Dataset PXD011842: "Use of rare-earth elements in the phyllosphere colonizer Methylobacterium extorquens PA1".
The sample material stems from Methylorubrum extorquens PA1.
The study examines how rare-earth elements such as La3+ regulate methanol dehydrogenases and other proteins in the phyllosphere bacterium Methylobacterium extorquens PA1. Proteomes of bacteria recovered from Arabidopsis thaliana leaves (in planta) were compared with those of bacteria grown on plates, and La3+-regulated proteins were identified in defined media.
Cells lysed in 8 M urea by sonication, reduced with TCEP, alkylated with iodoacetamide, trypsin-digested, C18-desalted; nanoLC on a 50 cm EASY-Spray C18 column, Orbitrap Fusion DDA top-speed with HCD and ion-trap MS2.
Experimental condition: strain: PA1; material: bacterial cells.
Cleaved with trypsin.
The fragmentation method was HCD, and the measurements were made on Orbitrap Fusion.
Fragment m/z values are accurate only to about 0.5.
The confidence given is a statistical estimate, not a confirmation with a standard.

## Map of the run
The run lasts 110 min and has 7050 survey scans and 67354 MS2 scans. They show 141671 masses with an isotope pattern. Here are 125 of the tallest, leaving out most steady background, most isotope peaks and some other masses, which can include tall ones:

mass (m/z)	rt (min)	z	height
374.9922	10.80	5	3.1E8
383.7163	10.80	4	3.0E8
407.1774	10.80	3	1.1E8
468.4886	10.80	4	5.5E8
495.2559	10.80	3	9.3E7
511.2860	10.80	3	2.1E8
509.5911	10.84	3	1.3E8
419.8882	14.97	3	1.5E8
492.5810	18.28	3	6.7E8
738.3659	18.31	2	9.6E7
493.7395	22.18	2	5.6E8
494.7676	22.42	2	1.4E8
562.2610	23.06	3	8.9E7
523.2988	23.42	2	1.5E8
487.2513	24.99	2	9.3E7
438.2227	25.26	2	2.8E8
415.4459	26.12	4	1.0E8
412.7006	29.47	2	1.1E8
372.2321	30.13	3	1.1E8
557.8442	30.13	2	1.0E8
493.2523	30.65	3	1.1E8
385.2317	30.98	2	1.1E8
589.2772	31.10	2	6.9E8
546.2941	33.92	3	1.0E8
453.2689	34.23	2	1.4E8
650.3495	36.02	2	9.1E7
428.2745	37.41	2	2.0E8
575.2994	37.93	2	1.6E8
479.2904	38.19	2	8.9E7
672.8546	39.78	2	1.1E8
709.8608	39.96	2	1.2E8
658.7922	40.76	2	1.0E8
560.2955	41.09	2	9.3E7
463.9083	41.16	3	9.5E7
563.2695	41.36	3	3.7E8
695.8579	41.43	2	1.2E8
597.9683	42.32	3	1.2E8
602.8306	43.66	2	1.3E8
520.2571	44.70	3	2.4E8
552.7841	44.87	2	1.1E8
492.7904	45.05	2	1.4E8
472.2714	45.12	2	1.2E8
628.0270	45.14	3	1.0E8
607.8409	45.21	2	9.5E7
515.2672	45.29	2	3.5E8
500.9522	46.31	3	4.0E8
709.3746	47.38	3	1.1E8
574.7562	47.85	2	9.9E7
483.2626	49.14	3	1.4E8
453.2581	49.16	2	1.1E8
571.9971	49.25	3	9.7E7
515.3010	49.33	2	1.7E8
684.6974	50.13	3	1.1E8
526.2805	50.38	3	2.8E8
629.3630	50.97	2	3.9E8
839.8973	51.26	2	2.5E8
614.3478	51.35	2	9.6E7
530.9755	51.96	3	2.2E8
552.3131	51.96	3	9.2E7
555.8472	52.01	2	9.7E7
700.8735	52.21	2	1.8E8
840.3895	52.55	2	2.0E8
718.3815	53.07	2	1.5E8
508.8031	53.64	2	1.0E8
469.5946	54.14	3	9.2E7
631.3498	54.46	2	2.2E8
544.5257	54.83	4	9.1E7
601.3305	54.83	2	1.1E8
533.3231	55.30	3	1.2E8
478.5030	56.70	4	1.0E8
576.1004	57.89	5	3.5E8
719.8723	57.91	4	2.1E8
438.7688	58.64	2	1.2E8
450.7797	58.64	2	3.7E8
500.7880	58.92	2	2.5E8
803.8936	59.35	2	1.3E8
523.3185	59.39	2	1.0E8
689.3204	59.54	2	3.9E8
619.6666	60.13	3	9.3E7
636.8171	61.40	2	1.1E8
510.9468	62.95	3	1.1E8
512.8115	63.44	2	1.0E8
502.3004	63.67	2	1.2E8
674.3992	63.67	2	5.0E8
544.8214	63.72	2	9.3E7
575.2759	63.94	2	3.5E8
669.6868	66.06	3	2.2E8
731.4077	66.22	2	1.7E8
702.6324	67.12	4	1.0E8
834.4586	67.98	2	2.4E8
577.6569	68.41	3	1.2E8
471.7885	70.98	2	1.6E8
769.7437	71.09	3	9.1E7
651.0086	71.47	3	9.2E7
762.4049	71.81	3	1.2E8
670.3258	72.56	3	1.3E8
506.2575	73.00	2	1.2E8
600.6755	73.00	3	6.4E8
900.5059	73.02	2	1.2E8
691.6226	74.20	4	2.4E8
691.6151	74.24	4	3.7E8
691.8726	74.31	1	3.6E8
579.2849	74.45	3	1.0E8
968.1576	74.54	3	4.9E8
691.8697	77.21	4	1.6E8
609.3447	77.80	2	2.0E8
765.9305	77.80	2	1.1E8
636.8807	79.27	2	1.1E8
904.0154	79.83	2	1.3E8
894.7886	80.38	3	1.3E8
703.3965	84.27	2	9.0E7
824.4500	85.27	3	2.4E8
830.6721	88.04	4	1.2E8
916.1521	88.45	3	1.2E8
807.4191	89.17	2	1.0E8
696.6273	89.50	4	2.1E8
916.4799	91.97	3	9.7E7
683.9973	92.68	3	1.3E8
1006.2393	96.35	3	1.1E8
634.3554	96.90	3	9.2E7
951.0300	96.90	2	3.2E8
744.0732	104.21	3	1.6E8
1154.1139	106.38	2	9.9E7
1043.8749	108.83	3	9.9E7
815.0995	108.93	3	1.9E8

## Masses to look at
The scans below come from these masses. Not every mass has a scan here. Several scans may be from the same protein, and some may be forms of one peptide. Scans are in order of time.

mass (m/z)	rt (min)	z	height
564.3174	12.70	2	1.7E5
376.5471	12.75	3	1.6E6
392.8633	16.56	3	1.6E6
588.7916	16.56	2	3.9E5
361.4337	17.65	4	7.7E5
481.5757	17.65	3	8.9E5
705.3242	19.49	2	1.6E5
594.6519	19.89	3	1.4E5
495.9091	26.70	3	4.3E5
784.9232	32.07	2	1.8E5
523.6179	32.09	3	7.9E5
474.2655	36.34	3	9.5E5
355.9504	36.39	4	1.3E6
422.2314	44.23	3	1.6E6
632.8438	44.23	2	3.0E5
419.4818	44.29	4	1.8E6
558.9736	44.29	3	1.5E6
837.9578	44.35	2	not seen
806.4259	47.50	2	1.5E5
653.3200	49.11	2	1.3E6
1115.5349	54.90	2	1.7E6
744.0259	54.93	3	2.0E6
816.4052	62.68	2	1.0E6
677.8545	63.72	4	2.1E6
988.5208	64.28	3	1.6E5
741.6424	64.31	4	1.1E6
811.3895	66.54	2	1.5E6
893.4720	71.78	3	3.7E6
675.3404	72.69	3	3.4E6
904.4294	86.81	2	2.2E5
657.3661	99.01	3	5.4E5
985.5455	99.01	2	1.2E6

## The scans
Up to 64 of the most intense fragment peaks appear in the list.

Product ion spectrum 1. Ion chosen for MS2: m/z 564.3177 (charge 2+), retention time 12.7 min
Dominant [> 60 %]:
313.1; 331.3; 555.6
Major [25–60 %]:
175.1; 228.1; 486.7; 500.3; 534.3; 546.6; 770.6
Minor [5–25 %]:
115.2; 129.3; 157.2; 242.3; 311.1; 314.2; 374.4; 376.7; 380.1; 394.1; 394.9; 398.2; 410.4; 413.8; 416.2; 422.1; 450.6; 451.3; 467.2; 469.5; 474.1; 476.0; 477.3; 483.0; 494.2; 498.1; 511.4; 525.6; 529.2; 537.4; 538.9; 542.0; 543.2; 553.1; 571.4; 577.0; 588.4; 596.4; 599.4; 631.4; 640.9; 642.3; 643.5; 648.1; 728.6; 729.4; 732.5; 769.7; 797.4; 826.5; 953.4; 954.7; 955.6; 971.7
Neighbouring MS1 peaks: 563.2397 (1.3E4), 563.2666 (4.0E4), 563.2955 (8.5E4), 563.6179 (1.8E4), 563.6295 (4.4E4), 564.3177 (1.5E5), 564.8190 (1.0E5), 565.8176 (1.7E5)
What each peak is: 175.1 (y1), 331.3 (y2), 588.4 (y5), 971.7 (y9), 486.7 (y9²⁺), 157.2 (b2), 228.1 (b3), 469.5 (b5), 797.4 (b9), 953.4 (b10), 313.1 (y2-H2O), 500.3 (y4-NH3), 571.4 (y5-NH3), 129.3 (a2), 555.6 (prec-H2O²⁺)
Sequence: VGAIQAAGERR, 99%
From: Pseudouridine synthase (KEC54_21785, A0AAX3WC06, Methylorubrum extorquens)

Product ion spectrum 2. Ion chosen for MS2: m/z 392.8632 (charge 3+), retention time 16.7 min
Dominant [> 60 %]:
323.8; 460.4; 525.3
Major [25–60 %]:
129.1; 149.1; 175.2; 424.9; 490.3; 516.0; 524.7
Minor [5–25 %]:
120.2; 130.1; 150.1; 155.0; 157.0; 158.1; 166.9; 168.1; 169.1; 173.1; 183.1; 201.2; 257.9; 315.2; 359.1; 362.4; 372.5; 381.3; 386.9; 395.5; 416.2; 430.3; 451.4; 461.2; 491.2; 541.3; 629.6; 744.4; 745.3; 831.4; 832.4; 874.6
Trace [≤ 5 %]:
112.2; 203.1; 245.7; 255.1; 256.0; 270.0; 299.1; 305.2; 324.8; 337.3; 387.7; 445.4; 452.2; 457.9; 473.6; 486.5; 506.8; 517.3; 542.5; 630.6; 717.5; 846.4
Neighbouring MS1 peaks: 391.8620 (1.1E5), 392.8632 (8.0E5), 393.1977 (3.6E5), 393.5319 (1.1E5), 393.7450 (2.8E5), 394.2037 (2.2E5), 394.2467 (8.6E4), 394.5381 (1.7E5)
What each peak is: 175.2 (y1), 490.3 (y4), 323.8 (y5²⁺), 381.3 (y6²⁺), 424.9 (y7²⁺), 460.4 (y8²⁺), 524.7 (y9²⁺), 129.1 (b2), 416.2 (b5), 158.1 (y1-NH3), 305.2 (y2-NH3), 744.4 (y6-NH3), 451.4 (y8-H2O²⁺), 516.0 (y9-H2O²⁺), 120.2 (imm(F)), 491.2 (y4 isotope)
Sequence: GAEASDRPAFR, 99%
From: Pseudouridine synthase (KEC54_21785, A0AAX3WC06, Methylorubrum extorquens)

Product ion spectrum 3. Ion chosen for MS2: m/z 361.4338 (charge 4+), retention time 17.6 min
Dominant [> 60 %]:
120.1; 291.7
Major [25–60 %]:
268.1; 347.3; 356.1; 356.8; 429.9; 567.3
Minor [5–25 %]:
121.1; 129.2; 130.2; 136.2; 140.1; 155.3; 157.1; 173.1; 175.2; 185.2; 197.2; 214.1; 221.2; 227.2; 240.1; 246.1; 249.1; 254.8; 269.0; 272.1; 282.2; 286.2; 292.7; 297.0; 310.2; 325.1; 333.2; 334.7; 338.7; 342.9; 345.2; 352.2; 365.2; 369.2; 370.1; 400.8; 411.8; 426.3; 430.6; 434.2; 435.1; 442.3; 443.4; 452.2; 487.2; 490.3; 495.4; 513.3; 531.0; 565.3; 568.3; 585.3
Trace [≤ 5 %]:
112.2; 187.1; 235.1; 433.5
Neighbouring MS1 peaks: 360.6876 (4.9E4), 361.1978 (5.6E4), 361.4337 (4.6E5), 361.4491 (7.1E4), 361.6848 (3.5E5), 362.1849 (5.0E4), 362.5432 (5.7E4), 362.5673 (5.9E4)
What each peak is: 175.2 (y1), 272.1 (y2), 369.2 (y3), 185.2 (y3²⁺), 291.7 (y5²⁺), 356.1 (y6²⁺), 429.9 (y7²⁺), 286.2 (b2), 585.3 (b5), 565.3 (y5-NH3), 268.1 (b2-H2O), 452.2 (b4-H2O), 567.3 (b5-H2O), 120.1 (imm(F)), 370.1 (y3 isotope)
Sequence: ERPSDFEGRPPR, 99%
From: Pseudouridine synthase (KEC54_21785, A0AAX3WC06, Methylorubrum extorquens)

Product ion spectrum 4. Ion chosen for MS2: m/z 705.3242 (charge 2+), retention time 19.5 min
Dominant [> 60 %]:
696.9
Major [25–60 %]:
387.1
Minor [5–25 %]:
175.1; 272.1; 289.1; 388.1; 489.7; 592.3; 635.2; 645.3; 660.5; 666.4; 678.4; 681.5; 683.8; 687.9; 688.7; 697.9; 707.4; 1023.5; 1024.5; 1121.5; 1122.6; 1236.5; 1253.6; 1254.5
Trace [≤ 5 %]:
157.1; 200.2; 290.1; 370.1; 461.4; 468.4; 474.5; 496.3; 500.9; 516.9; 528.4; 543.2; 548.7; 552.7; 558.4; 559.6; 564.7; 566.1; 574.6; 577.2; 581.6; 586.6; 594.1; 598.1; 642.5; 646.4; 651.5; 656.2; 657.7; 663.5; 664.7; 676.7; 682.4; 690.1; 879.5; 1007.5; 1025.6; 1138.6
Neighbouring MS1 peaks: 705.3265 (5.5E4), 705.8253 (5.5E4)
What each peak is: 175.1 (y1), 289.1 (y2), 1023.5 (y9), 1138.6 (y10), 1253.6 (y11), 272.1 (b2), 387.1 (b3), 678.4 (b5), 879.5 (b8), 1121.5 (b10), 157.1 (y1-H2O), 1236.5 (y11-NH3), 370.1 (b3-NH3), 707.4 (a6), 388.1 (b3 isotope), 1024.5 (y9 isotope)
Sequence: RDDQYGGSLENR, 99%
From: NADH:flavin oxidoreductase/NADH oxidase (KEC54_12700, A0AAX3WP54, Methylorubrum extorquens)

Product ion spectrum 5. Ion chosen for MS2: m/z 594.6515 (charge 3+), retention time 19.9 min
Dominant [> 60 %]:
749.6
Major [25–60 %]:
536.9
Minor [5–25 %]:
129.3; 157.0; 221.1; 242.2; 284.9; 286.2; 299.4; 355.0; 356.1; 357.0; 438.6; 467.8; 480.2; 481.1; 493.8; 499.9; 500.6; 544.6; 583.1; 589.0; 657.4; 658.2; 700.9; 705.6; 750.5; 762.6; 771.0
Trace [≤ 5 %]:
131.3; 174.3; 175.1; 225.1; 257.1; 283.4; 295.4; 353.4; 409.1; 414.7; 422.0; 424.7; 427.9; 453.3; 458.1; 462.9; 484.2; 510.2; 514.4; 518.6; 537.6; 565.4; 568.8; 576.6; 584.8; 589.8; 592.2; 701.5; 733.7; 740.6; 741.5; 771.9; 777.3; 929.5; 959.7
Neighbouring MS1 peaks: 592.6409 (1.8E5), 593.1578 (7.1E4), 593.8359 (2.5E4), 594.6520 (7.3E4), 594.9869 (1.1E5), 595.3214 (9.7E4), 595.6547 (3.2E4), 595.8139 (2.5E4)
What each peak is: 175.1 (y1), 565.4 (y4), 544.6 (y9²⁺), 657.4 (y11²⁺), 700.9 (y12²⁺), 749.6 (y13²⁺), 499.9 (y13³⁺), 284.9 (b2), 536.9 (b14³⁺)
Sequence: [Carbamyl]-LQPSPEKPAPEPHRR, 90%
From: Pseudouridine synthase (KEC54_21785, A0AAX3WC06, Methylorubrum extorquens)

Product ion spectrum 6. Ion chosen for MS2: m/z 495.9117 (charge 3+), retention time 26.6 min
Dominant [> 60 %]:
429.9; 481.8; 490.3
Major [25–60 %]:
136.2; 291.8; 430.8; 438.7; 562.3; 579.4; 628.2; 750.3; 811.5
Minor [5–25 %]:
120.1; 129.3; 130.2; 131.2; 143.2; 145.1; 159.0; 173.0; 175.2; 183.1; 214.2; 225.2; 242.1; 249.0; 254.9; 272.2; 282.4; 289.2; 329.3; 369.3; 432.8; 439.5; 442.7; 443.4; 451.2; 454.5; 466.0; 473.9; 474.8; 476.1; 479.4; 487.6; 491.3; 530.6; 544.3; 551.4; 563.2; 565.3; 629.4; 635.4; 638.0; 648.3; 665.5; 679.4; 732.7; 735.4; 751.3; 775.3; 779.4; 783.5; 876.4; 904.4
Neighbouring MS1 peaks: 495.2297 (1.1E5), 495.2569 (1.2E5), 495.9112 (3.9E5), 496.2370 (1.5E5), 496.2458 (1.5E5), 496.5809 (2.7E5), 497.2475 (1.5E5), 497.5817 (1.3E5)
Compared with scan 3, this peptide measures about 43.01 Da heavier. Shared peaks include scan 3's y1, y2, y3, y5²⁺ and y7²⁺. Shifted by that mass: that scan's b2 to 329.3, b5 to 628.2.
What each peak is: 175.2 (y1), 272.2 (y2), 369.3 (y3), 291.8 (y5²⁺), 429.9 (y7²⁺), 487.6 (y8²⁺), 579.4 (y10²⁺), 173.0 (b1), 329.3 (b2), 628.2 (b5), 775.3 (b6), 904.4 (b7), 145.1 (a1), 490.3 (prec-H2O³⁺), 120.1 (imm(F))
Sequence: [Carbamyl]-ERPSDFEGRPPR, 65%
From: Pseudouridine synthase (KEC54_21785, A0AAX3WC06, Methylorubrum extorquens), if the peptide is right

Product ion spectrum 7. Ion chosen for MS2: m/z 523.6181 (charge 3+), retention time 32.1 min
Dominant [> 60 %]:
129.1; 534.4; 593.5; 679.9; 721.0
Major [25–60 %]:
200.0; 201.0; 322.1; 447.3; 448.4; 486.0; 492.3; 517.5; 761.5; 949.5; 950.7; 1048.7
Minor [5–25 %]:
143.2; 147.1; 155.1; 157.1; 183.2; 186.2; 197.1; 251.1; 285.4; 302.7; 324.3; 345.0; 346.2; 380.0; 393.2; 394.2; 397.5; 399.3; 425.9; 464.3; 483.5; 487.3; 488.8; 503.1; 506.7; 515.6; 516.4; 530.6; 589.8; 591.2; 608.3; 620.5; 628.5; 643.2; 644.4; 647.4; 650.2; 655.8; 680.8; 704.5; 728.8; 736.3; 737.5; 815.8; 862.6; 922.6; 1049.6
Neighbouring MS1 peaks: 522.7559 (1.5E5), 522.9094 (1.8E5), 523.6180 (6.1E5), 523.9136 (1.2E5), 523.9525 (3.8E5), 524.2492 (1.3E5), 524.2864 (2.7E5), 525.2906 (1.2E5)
What each peak is: 147.1 (y1), 346.2 (y3), 447.3 (y4), 534.4 (y5), 647.4 (y6), 324.3 (y6²⁺), 704.5 (y7), 761.5 (y8), 862.6 (y9), 949.5 (y10), 1048.7 (y11), 593.5 (y12²⁺), 650.2 (y13²⁺), 721.0 (y15²⁺), 129.1 (b2), 200.0 (b3), 620.5 (b7), 922.6 (b11), 950.7 (y10 isotope), 1049.6 (y11 isotope)
Sequence: GAAAIHVSTGGLSTAQK, 99%
From: NADH:flavin oxidoreductase/NADH oxidase (KEC54_12700, A0AAX3WP54, Methylorubrum extorquens)

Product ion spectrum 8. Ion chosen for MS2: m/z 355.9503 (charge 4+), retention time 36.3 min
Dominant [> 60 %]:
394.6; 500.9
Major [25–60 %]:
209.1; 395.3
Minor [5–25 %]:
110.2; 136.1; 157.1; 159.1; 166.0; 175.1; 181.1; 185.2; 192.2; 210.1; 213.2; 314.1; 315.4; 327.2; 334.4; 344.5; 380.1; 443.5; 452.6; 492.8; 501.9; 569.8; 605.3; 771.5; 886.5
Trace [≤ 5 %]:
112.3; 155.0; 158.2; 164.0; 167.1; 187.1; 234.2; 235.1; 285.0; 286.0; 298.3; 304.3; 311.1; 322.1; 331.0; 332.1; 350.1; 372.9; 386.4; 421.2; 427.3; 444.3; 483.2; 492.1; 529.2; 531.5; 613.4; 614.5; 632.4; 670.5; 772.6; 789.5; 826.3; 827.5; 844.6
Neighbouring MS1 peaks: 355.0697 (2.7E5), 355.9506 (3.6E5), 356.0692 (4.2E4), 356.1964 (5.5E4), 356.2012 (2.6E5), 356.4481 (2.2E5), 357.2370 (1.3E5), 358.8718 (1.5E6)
What each peak is: 175.1 (y1), 166.0 (y2²⁺), 394.6 (y6²⁺), 452.6 (y7²⁺), 500.9 (y8²⁺), 380.1 (y9³⁺), 213.2 (b2), 421.2 (b4), 185.2 (a2), 110.2 (imm(H)), 159.1 (imm(W))
Sequence: VIAHPDTGWLRR, 99%
From: Pseudouridine synthase (KEC54_21785, A0AAX3WC06, Methylorubrum extorquens)

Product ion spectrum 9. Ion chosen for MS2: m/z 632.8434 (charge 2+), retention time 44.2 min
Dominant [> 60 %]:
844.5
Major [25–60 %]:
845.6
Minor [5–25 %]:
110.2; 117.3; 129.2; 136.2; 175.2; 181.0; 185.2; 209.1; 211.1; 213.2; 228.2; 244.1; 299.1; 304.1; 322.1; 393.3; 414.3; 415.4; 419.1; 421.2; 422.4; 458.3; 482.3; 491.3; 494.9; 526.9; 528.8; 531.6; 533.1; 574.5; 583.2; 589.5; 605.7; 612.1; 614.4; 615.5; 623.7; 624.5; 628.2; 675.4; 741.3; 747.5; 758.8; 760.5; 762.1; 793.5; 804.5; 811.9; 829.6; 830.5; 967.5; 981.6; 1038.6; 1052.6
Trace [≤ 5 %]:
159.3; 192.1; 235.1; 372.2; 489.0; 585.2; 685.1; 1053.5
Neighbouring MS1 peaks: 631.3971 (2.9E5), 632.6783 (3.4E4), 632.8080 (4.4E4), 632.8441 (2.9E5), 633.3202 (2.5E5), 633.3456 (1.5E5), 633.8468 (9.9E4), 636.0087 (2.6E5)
Relative to scan 8, the neutral mass is about 156.10 Da lighter. The peaks in common include scan 8's b2, b4 and y1.
What each peak is: 175.2 (y1), 747.5 (y6), 844.5 (y7), 981.6 (y8), 491.3 (y8²⁺), 1052.6 (y9), 526.9 (y9²⁺), 213.2 (b2), 421.2 (b4), 614.4 (y5-H2O), 482.3 (y8-H2O²⁺), 185.2 (a2), 393.3 (a4), 110.2 (imm(H)), 422.4 (b4 isotope), 845.6 (y7 isotope), 1053.5 (y9 isotope)
Sequence: VIAHPDTGWLR, 99%
From: Pseudouridine synthase (KEC54_21785, A0AAX3WC06, Methylorubrum extorquens)

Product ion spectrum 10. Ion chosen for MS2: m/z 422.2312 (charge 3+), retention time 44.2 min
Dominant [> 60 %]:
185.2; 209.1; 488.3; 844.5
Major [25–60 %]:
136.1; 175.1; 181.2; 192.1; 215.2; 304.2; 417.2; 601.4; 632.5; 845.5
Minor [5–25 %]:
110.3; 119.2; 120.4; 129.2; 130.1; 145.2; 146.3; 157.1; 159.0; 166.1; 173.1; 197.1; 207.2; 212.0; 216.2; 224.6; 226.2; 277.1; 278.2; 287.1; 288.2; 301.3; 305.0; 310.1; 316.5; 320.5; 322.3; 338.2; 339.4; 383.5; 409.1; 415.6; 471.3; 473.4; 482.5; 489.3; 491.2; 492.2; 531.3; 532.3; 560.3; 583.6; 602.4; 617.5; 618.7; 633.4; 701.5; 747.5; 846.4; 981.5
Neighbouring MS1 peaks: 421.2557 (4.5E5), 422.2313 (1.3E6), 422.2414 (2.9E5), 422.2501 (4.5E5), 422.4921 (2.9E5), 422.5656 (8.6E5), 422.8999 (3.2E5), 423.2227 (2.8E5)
The same neutral mass as scan 9, in a different charge state and at about the same time. The peaks in common include that scan's y1, y6, y7, y8 and y8²⁺.
What each peak is: 175.1 (y1), 531.3 (y4), 632.5 (y5), 747.5 (y6), 844.5 (y7), 981.5 (y8), 491.2 (y8²⁺), 583.6 (y10²⁺), 185.2 (a2), 110.3 (imm(H)), 159.0 (imm(W)), 845.5 (y7 isotope)
Sequence: VIAHPDTGWLR, 99%
From: Pseudouridine synthase (KEC54_21785, A0AAX3WC06, Methylorubrum extorquens)

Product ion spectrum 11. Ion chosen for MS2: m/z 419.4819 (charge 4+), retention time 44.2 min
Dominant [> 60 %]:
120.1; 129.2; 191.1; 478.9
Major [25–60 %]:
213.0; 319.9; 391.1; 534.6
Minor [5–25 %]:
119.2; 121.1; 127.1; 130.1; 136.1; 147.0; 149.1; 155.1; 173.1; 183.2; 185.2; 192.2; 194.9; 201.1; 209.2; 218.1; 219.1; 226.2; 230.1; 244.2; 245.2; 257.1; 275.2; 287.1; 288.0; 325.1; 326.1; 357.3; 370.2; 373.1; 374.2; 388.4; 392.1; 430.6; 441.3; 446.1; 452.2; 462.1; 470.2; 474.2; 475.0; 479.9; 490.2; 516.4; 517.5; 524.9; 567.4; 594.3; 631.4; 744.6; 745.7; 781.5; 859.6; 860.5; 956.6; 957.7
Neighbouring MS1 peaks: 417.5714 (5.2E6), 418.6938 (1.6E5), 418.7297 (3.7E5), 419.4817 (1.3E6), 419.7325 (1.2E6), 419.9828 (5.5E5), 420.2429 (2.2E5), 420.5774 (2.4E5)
What each peak is: 147.0 (y1), 275.2 (y2), 388.4 (y3), 516.4 (y4), 631.4 (y5), 859.6 (y7), 430.6 (y7²⁺), 956.6 (y8), 478.9 (y8²⁺), 319.9 (y8³⁺), 391.1 (b4), 490.2 (b5), 373.1 (b4-H2O), 191.1 (a2), 120.1 (imm(F)), 392.1 (b4 isotope), 957.7 (y8 isotope)
Sequence: AFGDVTQPDLDKLKK, 99%
From: Pseudouridine synthase (KEC54_21785, A0AAX3WC06, Methylorubrum extorquens)

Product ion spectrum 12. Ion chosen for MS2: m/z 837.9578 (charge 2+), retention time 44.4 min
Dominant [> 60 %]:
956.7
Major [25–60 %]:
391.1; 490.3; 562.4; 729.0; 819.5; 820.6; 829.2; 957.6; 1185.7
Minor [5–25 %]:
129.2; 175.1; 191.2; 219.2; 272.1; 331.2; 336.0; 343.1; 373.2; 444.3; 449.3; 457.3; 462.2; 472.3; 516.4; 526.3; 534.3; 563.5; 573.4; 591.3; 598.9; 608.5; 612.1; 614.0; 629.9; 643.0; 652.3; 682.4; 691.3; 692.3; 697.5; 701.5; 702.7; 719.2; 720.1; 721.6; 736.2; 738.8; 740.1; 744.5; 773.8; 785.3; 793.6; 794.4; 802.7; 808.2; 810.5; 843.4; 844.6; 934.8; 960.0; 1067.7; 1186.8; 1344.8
The same neutral mass as scan 11, in a different charge state and at about the same time. Recurring here: scan 11's b4, b5, y4 and y8.
What each peak is: 516.4 (y4), 744.5 (y6), 956.7 (y8), 1185.7 (y10), 643.0 (y11²⁺), 729.0 (y13²⁺), 802.7 (y14²⁺), 219.2 (b2), 391.1 (b4), 490.3 (b5), 591.3 (b6), 1067.7 (y9-NH3), 373.2 (b4-H2O), 472.3 (b5-H2O), 573.4 (b6-H2O), 191.2 (a2), 462.2 (a5), 829.2 (prec-H2O²⁺), 957.6 (y8 isotope), 1186.8 (y10 isotope)
Sequence: AFGDVTQPDLDKLKK, 99%
From: Pseudouridine synthase (KEC54_21785, A0AAX3WC06, Methylorubrum extorquens)

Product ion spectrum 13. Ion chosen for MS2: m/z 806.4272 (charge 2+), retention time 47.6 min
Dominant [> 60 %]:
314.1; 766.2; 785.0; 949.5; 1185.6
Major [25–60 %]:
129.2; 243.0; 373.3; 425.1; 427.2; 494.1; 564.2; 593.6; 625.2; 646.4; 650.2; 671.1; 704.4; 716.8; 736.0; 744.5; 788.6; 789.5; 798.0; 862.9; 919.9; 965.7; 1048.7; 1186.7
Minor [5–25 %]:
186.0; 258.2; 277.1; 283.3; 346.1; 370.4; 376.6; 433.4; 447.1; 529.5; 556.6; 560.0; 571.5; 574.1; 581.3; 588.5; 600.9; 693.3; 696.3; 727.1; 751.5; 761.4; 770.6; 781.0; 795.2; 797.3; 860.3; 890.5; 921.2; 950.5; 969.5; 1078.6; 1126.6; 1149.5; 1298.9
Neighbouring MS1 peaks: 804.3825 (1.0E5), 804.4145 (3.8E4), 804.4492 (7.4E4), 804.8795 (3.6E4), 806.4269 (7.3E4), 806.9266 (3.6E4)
Relative to scan 7, the neutral mass is about 43.01 Da heavier. The peaks in common include scan 7's y3, y4, y7, y8, y10, y11, y12²⁺ and y13²⁺. Moved by the same mass: that scan's b3 to 243.0, b11 to 965.7.
What each peak is: 346.1 (y3), 447.1 (y4), 704.4 (y7), 761.4 (y8), 949.5 (y10), 1048.7 (y11), 1185.6 (y12), 593.6 (y12²⁺), 1298.9 (y13), 650.2 (y13²⁺), 243.0 (b3), 314.1 (b4), 427.2 (b5), 564.2 (b6), 965.7 (b11), 1078.6 (b12), 129.2 (y1-H2O), 258.2 (y2-NH3), 890.5 (b10-H2O), 797.3 (prec-H2O²⁺), 950.5 (y10 isotope), 1186.7 (y12 isotope)
Sequence: [Carbamyl]-GAAAIHVSTGGLSTAQK, 85%
From: NADH:flavin oxidoreductase/NADH oxidase (KEC54_12700, A0AAX3WP54, Methylorubrum extorquens)

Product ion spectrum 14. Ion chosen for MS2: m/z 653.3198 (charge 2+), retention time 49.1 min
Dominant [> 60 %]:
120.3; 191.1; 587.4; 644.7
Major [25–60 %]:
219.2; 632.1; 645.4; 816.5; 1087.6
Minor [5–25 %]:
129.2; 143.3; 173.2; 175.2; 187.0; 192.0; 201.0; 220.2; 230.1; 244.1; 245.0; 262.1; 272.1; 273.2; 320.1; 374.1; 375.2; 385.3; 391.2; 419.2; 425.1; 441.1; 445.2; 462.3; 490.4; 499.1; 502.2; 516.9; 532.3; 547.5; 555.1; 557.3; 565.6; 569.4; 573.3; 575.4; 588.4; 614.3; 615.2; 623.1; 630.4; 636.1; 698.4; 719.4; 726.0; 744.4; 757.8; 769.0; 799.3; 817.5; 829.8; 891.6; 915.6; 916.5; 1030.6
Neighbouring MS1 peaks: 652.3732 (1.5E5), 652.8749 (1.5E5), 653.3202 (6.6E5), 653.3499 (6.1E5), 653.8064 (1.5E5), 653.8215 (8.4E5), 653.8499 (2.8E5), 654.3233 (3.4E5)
Against scan 11, this peptide measures about 369.27 Da lighter. The peaks in common include that scan's b4. Moved by the same mass: scan 11's y5 to 262.1 (y2 here), y8 to 587.4 (y5 here).
What each peak is: 262.1 (y2), 375.2 (y3), 587.4 (y5), 816.5 (y7), 915.6 (y8), 1030.6 (y9), 1087.6 (y10), 219.2 (b2), 391.2 (b4), 719.4 (b7), 129.2 (y1-H2O), 569.4 (y5-H2O), 698.4 (y6-NH3), 201.0 (b2-H2O), 573.3 (b6-H2O), 191.1 (a2), 462.3 (a5), 490.4 (y4 or b5), 644.7 (prec-H2O²⁺), 120.3 (imm(F)), 588.4 (y5 isotope), 817.5 (y7 isotope), 916.5 (y8 isotope)
Sequence: AFGDVTQPDLDK, 99%
From: Pseudouridine synthase (KEC54_21785, A0AAX3WC06, Methylorubrum extorquens)

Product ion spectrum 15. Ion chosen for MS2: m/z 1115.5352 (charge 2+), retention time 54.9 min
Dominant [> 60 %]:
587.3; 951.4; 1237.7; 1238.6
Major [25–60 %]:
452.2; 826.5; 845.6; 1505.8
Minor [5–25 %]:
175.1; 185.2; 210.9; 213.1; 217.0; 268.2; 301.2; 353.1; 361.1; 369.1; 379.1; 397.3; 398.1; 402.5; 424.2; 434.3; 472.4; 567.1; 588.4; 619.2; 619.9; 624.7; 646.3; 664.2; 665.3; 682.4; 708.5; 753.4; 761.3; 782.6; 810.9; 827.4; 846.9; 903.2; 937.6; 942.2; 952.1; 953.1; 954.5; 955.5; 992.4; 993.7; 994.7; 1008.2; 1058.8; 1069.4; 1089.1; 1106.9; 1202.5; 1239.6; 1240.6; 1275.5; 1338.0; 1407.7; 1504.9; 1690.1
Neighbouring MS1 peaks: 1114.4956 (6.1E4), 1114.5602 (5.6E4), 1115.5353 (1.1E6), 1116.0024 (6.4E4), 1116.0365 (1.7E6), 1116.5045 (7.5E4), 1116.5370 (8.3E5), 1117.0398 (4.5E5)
What each peak is: 175.1 (y1), 361.1 (y3), 587.3 (y5), 826.5 (y8), 954.5 (y9), 1069.4 (y10), 1237.7 (y12), 1407.7 (y14), 1504.9 (y15), 951.4 (y19²⁺), 217.0 (b2), 993.7 (b10), 937.6 (y9-NH3), 942.2 (y19-H2O²⁺), 708.5 (b7-H2O), 588.4 (y5 isotope), 955.5 (y9 isotope), 994.7 (b10 isotope)
Sequence: TDIPDPSPAVPADQPAAPEGER, 99%
From: a variant or close relative of Pseudouridine synthase (KEC54_21785, A0AAX3WC06, Methylorubrum extorquens)

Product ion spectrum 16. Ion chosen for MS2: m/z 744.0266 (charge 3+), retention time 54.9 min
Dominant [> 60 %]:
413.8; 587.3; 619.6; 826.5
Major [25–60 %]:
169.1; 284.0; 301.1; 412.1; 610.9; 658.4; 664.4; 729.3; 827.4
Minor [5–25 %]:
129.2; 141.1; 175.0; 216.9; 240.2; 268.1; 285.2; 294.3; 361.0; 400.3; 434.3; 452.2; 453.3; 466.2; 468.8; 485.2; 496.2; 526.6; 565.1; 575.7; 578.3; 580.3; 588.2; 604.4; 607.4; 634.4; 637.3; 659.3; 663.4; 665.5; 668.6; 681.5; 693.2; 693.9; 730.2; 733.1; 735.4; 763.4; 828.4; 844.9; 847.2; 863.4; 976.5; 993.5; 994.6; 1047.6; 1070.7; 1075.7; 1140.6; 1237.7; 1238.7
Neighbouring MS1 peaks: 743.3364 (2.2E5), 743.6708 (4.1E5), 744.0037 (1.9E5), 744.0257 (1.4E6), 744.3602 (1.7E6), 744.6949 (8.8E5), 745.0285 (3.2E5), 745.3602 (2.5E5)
Same neutral mass as scan 15, in a different charge state and at about the same time. The peaks in common include scan 15's b2, b10, y1, y3, y5, y8 and y12.
What each peak is: 175.0 (y1), 361.0 (y3), 587.3 (y5), 294.3 (y5²⁺), 658.4 (y6), 729.3 (y7), 826.5 (y8), 413.8 (y8²⁺), 1140.6 (y11), 1237.7 (y12), 619.6 (y12²⁺), 844.9 (y17²⁺), 216.9 (b2), 993.5 (b10), 693.9 (b14-H2O²⁺), 588.2 (y5 isotope), 659.3 (y6 isotope), 730.2 (y7 isotope), 827.4 (y8 isotope), 1238.7 (y12 isotope)
Sequence: TDIPDPSPAVPADQPAAPEGER, 99%
From: a variant or close relative of Pseudouridine synthase (KEC54_21785, A0AAX3WC06, Methylorubrum extorquens)

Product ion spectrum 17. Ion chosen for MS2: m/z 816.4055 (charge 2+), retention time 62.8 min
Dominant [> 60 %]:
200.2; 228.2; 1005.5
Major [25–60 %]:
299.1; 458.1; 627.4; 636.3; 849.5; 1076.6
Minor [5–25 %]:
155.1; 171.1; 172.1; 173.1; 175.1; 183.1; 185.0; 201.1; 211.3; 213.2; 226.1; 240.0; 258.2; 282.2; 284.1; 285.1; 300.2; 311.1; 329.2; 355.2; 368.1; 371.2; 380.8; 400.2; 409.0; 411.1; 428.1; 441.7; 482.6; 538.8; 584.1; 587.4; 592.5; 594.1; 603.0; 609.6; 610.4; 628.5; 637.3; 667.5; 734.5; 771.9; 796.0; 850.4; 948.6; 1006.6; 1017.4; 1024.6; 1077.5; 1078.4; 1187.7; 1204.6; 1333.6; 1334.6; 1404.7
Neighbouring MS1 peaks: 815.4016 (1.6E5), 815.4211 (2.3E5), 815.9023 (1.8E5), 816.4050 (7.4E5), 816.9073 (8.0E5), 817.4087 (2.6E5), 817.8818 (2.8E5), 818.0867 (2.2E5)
What each peak is: 175.1 (y1), 371.2 (y3), 458.1 (y4), 587.4 (y5), 734.5 (y6), 849.5 (y7), 948.6 (y8), 1005.5 (y9), 1076.6 (y10), 538.8 (y10²⁺), 1204.6 (y11), 603.0 (y11²⁺), 1333.6 (y12), 1404.7 (y13), 228.2 (b2), 299.1 (b3), 428.1 (b4), 627.4 (b6), 1187.7 (y11-NH3), 211.3 (b2-NH3), 282.2 (b3-NH3), 411.1 (b4-NH3), 610.4 (b6-NH3), 200.2 (a2), 400.2 (a4), 628.5 (b6 isotope), 850.4 (y7 isotope), 1006.6 (y9 isotope), 1077.5 (y10 isotope), 1334.6 (y12 isotope)
Sequence: NLAEQAGVDFESPVR, 99%
From: Pseudouridine synthase (KEC54_21785, A0AAX3WC06, Methylorubrum extorquens)

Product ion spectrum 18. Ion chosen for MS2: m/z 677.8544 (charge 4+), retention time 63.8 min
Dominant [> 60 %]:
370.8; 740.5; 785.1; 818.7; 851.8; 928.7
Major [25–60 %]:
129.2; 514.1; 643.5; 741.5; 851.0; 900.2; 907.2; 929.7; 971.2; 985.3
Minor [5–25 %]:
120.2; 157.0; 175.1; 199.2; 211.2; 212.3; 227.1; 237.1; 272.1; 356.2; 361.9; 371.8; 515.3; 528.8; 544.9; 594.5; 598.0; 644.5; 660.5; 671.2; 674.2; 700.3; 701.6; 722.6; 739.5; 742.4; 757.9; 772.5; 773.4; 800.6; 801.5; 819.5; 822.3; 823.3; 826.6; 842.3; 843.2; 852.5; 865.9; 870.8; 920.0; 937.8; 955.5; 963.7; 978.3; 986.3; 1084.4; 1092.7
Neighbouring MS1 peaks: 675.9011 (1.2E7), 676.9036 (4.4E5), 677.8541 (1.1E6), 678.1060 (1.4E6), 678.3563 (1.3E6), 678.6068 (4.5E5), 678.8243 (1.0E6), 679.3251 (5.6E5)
What each peak is: 175.1 (y1), 272.1 (y2), 643.5 (y5), 740.5 (y6), 370.8 (y6²⁺), 842.3 (y15²⁺), 785.1 (y21³⁺), 818.7 (y22³⁺), 851.8 (y23³⁺), 800.6 (b8), 900.2 (b17²⁺), 928.7 (b18²⁺), 985.3 (b19²⁺), 129.2 (a2), 772.5 (a8), 514.1 (y4 or b10²⁺), 120.2 (imm(F)), 644.5 (y5 isotope), 801.5 (b8 isotope)
Sequence: GVVTTARDPEGRPTVFDGLPEELPR, 99%
From: Pseudouridine synthase (KEC54_21785, A0AAX3WC06, Methylorubrum extorquens)

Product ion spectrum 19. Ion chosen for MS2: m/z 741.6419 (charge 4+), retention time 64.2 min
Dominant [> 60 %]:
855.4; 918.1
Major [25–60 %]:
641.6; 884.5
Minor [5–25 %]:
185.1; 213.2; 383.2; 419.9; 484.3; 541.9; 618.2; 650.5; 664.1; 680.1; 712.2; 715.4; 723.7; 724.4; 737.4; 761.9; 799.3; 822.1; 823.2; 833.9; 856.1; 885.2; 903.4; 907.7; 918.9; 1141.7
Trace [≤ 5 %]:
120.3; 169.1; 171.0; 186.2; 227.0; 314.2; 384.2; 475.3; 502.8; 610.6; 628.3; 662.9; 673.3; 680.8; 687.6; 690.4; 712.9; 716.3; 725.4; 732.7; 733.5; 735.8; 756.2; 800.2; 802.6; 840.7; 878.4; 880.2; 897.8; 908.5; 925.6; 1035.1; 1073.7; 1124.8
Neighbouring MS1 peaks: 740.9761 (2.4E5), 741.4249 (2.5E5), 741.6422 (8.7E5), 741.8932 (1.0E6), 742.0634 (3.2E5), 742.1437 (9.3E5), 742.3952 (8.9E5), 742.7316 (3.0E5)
What each peak is: 628.3 (y5), 484.3 (y8²⁺), 541.9 (y9²⁺), 1035.1 (y18²⁺), 1141.7 (y20²⁺), 761.9 (y20³⁺), 799.3 (y21³⁺), 823.2 (y22³⁺), 855.4 (y23³⁺), 918.1 (y25³⁺), 213.2 (b2), 314.2 (b3), 724.4 (y6-NH3), 383.2 (b4-H2O), 185.1 (a2), 884.5 (b17²⁺ or y24³⁺), 737.4 (prec-H2O⁴⁺)
Sequence: VLTSPAINVTDADRITVDDEPLPARER, 99%
From: Pseudouridine synthase (KEC54_21785, A0AAX3WC06, Methylorubrum extorquens)

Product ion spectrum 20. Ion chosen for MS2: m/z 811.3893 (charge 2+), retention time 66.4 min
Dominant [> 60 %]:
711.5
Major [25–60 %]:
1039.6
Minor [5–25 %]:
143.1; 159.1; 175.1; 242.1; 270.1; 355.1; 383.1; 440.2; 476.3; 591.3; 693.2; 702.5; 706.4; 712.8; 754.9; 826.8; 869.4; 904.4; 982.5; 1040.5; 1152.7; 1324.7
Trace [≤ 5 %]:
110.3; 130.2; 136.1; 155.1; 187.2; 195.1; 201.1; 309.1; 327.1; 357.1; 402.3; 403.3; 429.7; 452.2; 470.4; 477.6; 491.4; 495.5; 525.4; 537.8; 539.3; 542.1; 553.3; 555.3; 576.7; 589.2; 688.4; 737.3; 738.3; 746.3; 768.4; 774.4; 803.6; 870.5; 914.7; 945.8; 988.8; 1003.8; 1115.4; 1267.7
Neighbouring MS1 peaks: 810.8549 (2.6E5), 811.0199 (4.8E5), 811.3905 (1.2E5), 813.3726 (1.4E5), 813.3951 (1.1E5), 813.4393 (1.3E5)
What each peak is: 175.1 (y1), 476.3 (y4), 591.3 (y5), 706.4 (y6), 869.4 (y7), 982.5 (y8), 1039.6 (y9), 1152.7 (y10), 1267.7 (y11), 1324.7 (y12), 711.5 (y13²⁺), 754.9 (y14²⁺), 201.1 (b2), 355.1 (b4), 470.4 (b5), 688.4 (y6-H2O), 270.1 (a3), 555.3 (a6), 136.1 (imm(Y)), 870.5 (y7 isotope), 1040.5 (y9 isotope)
Sequence: ISPGDLGLYDDATER, 99%
From: NADH:flavin oxidoreductase/NADH oxidase (KEC54_12700, A0AAX3WP54, Methylorubrum extorquens)

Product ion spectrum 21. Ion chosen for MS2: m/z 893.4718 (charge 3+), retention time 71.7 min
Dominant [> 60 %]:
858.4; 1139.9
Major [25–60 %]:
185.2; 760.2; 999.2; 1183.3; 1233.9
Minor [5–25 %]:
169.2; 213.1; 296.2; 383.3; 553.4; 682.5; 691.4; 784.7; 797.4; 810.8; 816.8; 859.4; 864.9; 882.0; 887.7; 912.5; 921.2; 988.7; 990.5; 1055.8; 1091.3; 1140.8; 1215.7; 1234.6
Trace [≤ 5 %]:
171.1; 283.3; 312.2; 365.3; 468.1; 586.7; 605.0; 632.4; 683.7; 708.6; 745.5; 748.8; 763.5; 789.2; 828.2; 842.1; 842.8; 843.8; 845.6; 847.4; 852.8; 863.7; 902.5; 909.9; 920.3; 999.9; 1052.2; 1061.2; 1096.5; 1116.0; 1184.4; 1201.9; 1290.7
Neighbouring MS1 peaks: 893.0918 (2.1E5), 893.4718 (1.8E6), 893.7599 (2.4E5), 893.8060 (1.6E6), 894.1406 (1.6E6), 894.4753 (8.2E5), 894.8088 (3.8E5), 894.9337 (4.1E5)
What each peak is: 553.4 (y5), 797.4 (y7), 912.5 (y8), 691.4 (y12²⁺), 784.7 (y14²⁺), 842.1 (y15²⁺), 1055.8 (y19²⁺), 1091.3 (y20²⁺), 1139.9 (y21²⁺), 760.2 (y21³⁺), 1183.3 (y22²⁺), 1233.9 (y23²⁺), 213.1 (b2), 296.2 (b3-H2O), 383.3 (b4-H2O), 185.2 (a2), 682.5 (b7 or y6), 999.2 (y18²⁺ or b19²⁺)
Sequence: VLTSPAINVTDADRITVDDEPLPAR, 99%
From: Pseudouridine synthase (KEC54_21785, A0AAX3WC06, Methylorubrum extorquens)

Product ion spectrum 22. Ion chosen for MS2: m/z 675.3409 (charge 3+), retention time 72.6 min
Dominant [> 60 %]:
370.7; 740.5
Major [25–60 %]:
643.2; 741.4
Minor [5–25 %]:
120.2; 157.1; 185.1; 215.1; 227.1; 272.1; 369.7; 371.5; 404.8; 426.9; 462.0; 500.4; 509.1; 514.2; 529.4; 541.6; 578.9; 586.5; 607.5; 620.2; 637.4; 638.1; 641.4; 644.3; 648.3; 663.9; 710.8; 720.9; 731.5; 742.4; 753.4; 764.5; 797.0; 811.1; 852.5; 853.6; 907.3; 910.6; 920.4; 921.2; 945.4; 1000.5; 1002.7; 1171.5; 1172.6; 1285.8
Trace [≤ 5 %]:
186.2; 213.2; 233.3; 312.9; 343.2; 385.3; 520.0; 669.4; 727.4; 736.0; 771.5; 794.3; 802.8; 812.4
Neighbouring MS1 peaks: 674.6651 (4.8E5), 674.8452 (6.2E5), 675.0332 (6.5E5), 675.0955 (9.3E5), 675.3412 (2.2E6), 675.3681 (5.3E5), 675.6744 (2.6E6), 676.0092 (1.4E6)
Compared with scan 18, the neutral mass is about 684.39 Da lighter. Shared peaks include scan 18's y2, y6 and y6²⁺. Shifted by that mass, divided by the ion's charge: that scan's b18²⁺ to 586.5 (b11²⁺ here).
What each peak is: 272.1 (y2), 385.3 (y3), 514.2 (y4), 740.5 (y6), 370.7 (y6²⁺), 910.6 (y8), 1172.6 (y10), 213.2 (b2), 753.4 (b7), 852.5 (b8), 426.9 (b8²⁺), 500.4 (b9²⁺), 1171.5 (b11), 586.5 (b11²⁺), 157.1 (y1-H2O), 185.1 (a2), 643.2 (y5 or b12²⁺), 120.2 (imm(F)), 741.4 (y6 isotope)
Sequence: DPEGRPTVFDGLPEELPR, 99%
From: Pseudouridine synthase (KEC54_21785, A0AAX3WC06, Methylorubrum extorquens)

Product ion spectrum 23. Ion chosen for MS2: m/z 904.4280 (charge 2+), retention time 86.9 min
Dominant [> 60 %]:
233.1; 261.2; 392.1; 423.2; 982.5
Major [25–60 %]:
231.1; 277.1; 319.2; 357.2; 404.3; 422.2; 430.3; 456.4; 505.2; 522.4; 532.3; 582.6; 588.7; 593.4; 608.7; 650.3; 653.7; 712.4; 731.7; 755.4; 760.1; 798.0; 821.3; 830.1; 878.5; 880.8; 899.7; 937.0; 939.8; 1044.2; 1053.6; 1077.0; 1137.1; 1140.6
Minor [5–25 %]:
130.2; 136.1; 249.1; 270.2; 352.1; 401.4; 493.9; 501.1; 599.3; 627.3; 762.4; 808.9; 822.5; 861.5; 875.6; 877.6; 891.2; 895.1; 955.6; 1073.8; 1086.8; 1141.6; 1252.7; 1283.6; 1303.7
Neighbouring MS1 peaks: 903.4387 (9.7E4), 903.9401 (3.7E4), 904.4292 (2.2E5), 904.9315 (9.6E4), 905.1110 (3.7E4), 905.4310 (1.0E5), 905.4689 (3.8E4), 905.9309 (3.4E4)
What each peak is: 422.2 (y3), 982.5 (y8), 1053.6 (y9), 1140.6 (y10), 1303.7 (y11), 261.2 (b2), 505.2 (b4), 755.4 (b6), 404.3 (y3-H2O), 233.1 (a2), 136.1 (imm(Y)), 1141.6 (y10 isotope)
Sequence: LFMIYSAGNFIEC[Carbamidomethyl]SR, 99%
From: Peptidase (KEC54_12535, A0AAX3WL39, Methylorubrum extorquens)

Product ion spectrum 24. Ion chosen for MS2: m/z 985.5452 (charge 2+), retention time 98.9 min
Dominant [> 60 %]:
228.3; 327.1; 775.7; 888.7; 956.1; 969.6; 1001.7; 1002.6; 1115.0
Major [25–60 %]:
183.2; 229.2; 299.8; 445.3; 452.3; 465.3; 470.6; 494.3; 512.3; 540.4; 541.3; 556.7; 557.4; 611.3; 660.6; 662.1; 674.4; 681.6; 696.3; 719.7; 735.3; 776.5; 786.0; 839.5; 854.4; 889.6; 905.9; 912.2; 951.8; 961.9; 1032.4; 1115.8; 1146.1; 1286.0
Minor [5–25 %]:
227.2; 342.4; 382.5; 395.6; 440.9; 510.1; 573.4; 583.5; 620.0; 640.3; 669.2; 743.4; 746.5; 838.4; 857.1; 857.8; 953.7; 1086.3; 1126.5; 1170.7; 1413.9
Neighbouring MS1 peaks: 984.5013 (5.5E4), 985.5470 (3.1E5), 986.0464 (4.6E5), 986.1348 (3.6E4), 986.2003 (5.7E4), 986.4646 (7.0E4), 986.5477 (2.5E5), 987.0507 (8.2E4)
What each peak is: 445.3 (y5), 674.4 (y7), 775.7 (y8), 888.7 (y9), 1001.7 (y10), 1115.0 (y11), 1413.9 (y14), 342.4 (b3), 743.4 (b7), 969.6 (b9), 540.4 (b5-NH3), 669.2 (b6-NH3), 838.4 (b8-H2O), 839.5 (b8-NH3), 889.6 (y9 isotope)
Sequence: LDINTEGLLLLTNDGGLAK, 99%
From: Pseudouridine synthase (KEC54_21785, A0AAX3WC06, Methylorubrum extorquens)

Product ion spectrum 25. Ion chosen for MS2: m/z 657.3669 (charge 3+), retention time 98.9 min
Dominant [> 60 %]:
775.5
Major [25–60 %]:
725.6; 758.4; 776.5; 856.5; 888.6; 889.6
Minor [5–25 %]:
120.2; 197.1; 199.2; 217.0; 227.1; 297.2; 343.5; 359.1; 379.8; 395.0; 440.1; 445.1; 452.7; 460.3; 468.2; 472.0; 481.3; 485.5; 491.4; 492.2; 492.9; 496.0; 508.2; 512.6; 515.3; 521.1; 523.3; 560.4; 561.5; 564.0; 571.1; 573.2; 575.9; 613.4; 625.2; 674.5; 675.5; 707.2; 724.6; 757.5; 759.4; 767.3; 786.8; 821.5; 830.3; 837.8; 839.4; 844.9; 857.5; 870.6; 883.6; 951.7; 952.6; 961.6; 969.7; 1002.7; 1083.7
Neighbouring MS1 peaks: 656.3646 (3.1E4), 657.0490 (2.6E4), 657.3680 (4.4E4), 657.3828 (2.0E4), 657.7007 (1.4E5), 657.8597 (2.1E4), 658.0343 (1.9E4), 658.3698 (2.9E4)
The same neutral mass as scan 24, in a different charge state and at about the same time. Shared peaks include scan 24's b9, y7, y8 and y9.
What each peak is: 560.4 (y6), 674.5 (y7), 775.5 (y8), 888.6 (y9), 445.1 (y9²⁺), 856.5 (b8), 969.7 (b9), 485.5 (b9²⁺), 757.5 (y8-H2O), 951.7 (b9-H2O), 758.4 (y15²⁺ or y8-NH3), 776.5 (y8 isotope), 857.5 (b8 isotope), 889.6 (y9 isotope)
Sequence: LDINTEGLLLLTNDGGLAK, 99%
From: Pseudouridine synthase (KEC54_21785, A0AAX3WC06, Methylorubrum extorquens)

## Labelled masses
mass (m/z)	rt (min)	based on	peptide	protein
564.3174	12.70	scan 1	VGAIQAAGERR	Pseudouridine synthase (A0AAX3WC06)
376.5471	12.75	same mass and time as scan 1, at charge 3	VGAIQAAGERR	Pseudouridine synthase (A0AAX3WC06)
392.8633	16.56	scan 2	GAEASDRPAFR	Pseudouridine synthase (A0AAX3WC06)
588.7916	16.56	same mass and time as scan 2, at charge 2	GAEASDRPAFR	Pseudouridine synthase (A0AAX3WC06)
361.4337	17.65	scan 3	ERPSDFEGRPPR	Pseudouridine synthase (A0AAX3WC06)
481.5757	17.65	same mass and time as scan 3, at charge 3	ERPSDFEGRPPR	Pseudouridine synthase (A0AAX3WC06)
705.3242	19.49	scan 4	RDDQYGGSLENR	NADH:flavin oxidoreductase/NADH oxidase (A0AAX3WP54)
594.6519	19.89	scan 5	[Carbamyl]-LQPSPEKPAPEPHRR	Pseudouridine synthase (A0AAX3WC06)
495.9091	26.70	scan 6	[Carbamyl]-ERPSDFEGRPPR (uncertain)	Pseudouridine synthase (A0AAX3WC06), if the peptide is right
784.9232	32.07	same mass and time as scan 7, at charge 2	GAAAIHVSTGGLSTAQK	NADH:flavin oxidoreductase/NADH oxidase (A0AAX3WP54)
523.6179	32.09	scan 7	GAAAIHVSTGGLSTAQK	NADH:flavin oxidoreductase/NADH oxidase (A0AAX3WP54)
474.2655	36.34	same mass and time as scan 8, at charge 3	VIAHPDTGWLRR	Pseudouridine synthase (A0AAX3WC06)
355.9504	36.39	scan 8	VIAHPDTGWLRR	Pseudouridine synthase (A0AAX3WC06)
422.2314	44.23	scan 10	VIAHPDTGWLR	Pseudouridine synthase (A0AAX3WC06)
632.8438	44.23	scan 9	VIAHPDTGWLR	Pseudouridine synthase (A0AAX3WC06)
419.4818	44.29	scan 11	AFGDVTQPDLDKLKK	Pseudouridine synthase (A0AAX3WC06)
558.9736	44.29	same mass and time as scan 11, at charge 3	AFGDVTQPDLDKLKK	Pseudouridine synthase (A0AAX3WC06)
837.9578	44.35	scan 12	AFGDVTQPDLDKLKK	Pseudouridine synthase (A0AAX3WC06)
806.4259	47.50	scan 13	[Carbamyl]-GAAAIHVSTGGLSTAQK	NADH:flavin oxidoreductase/NADH oxidase (A0AAX3WP54)
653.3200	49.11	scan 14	AFGDVTQPDLDK	Pseudouridine synthase (A0AAX3WC06)
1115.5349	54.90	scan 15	TDIPDPSPAVPADQPAAPEGER	a variant or close relative of Pseudouridine synthase (A0AAX3WC06)
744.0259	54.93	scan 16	TDIPDPSPAVPADQPAAPEGER	a variant or close relative of Pseudouridine synthase (A0AAX3WC06)
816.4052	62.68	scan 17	NLAEQAGVDFESPVR	Pseudouridine synthase (A0AAX3WC06)
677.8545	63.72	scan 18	GVVTTARDPEGRPTVFDGLPEELPR	Pseudouridine synthase (A0AAX3WC06)
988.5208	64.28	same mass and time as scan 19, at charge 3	VLTSPAINVTDADRITVDDEPLPARER	Pseudouridine synthase (A0AAX3WC06)
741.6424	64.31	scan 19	VLTSPAINVTDADRITVDDEPLPARER	Pseudouridine synthase (A0AAX3WC06)
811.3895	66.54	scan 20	ISPGDLGLYDDATER	NADH:flavin oxidoreductase/NADH oxidase (A0AAX3WP54)
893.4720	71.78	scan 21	VLTSPAINVTDADRITVDDEPLPAR	Pseudouridine synthase (A0AAX3WC06)
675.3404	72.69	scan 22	DPEGRPTVFDGLPEELPR	Pseudouridine synthase (A0AAX3WC06)
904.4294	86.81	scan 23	LFMIYSAGNFIEC[Carbamidomethyl]SR	Peptidase (A0AAX3WL39)
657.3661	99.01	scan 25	LDINTEGLLLLTNDGGLAK	Pseudouridine synthase (A0AAX3WC06)
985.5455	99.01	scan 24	LDINTEGLLLLTNDGGLAK	Pseudouridine synthase (A0AAX3WC06)

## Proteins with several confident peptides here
- Scans 1, 2, 3, 5, 8, 9, 10, 11, 12, 14, 15, 16, 17, 18, 19, 21, 22, 24 and 25: 15 peptides of Pseudouridine synthase (KEC54_21785, A0AAX3WC06, Methylorubrum extorquens) or of its close relatives. Scan 6 may belong here too.
- Scans 4, 7, 13 and 20: 3 peptides of NADH:flavin oxidoreductase/NADH oxidase (KEC54_12700, A0AAX3WP54, Methylorubrum extorquens). These scans cover residues 67-81, 197-208 and 259-275 of its 372 residues.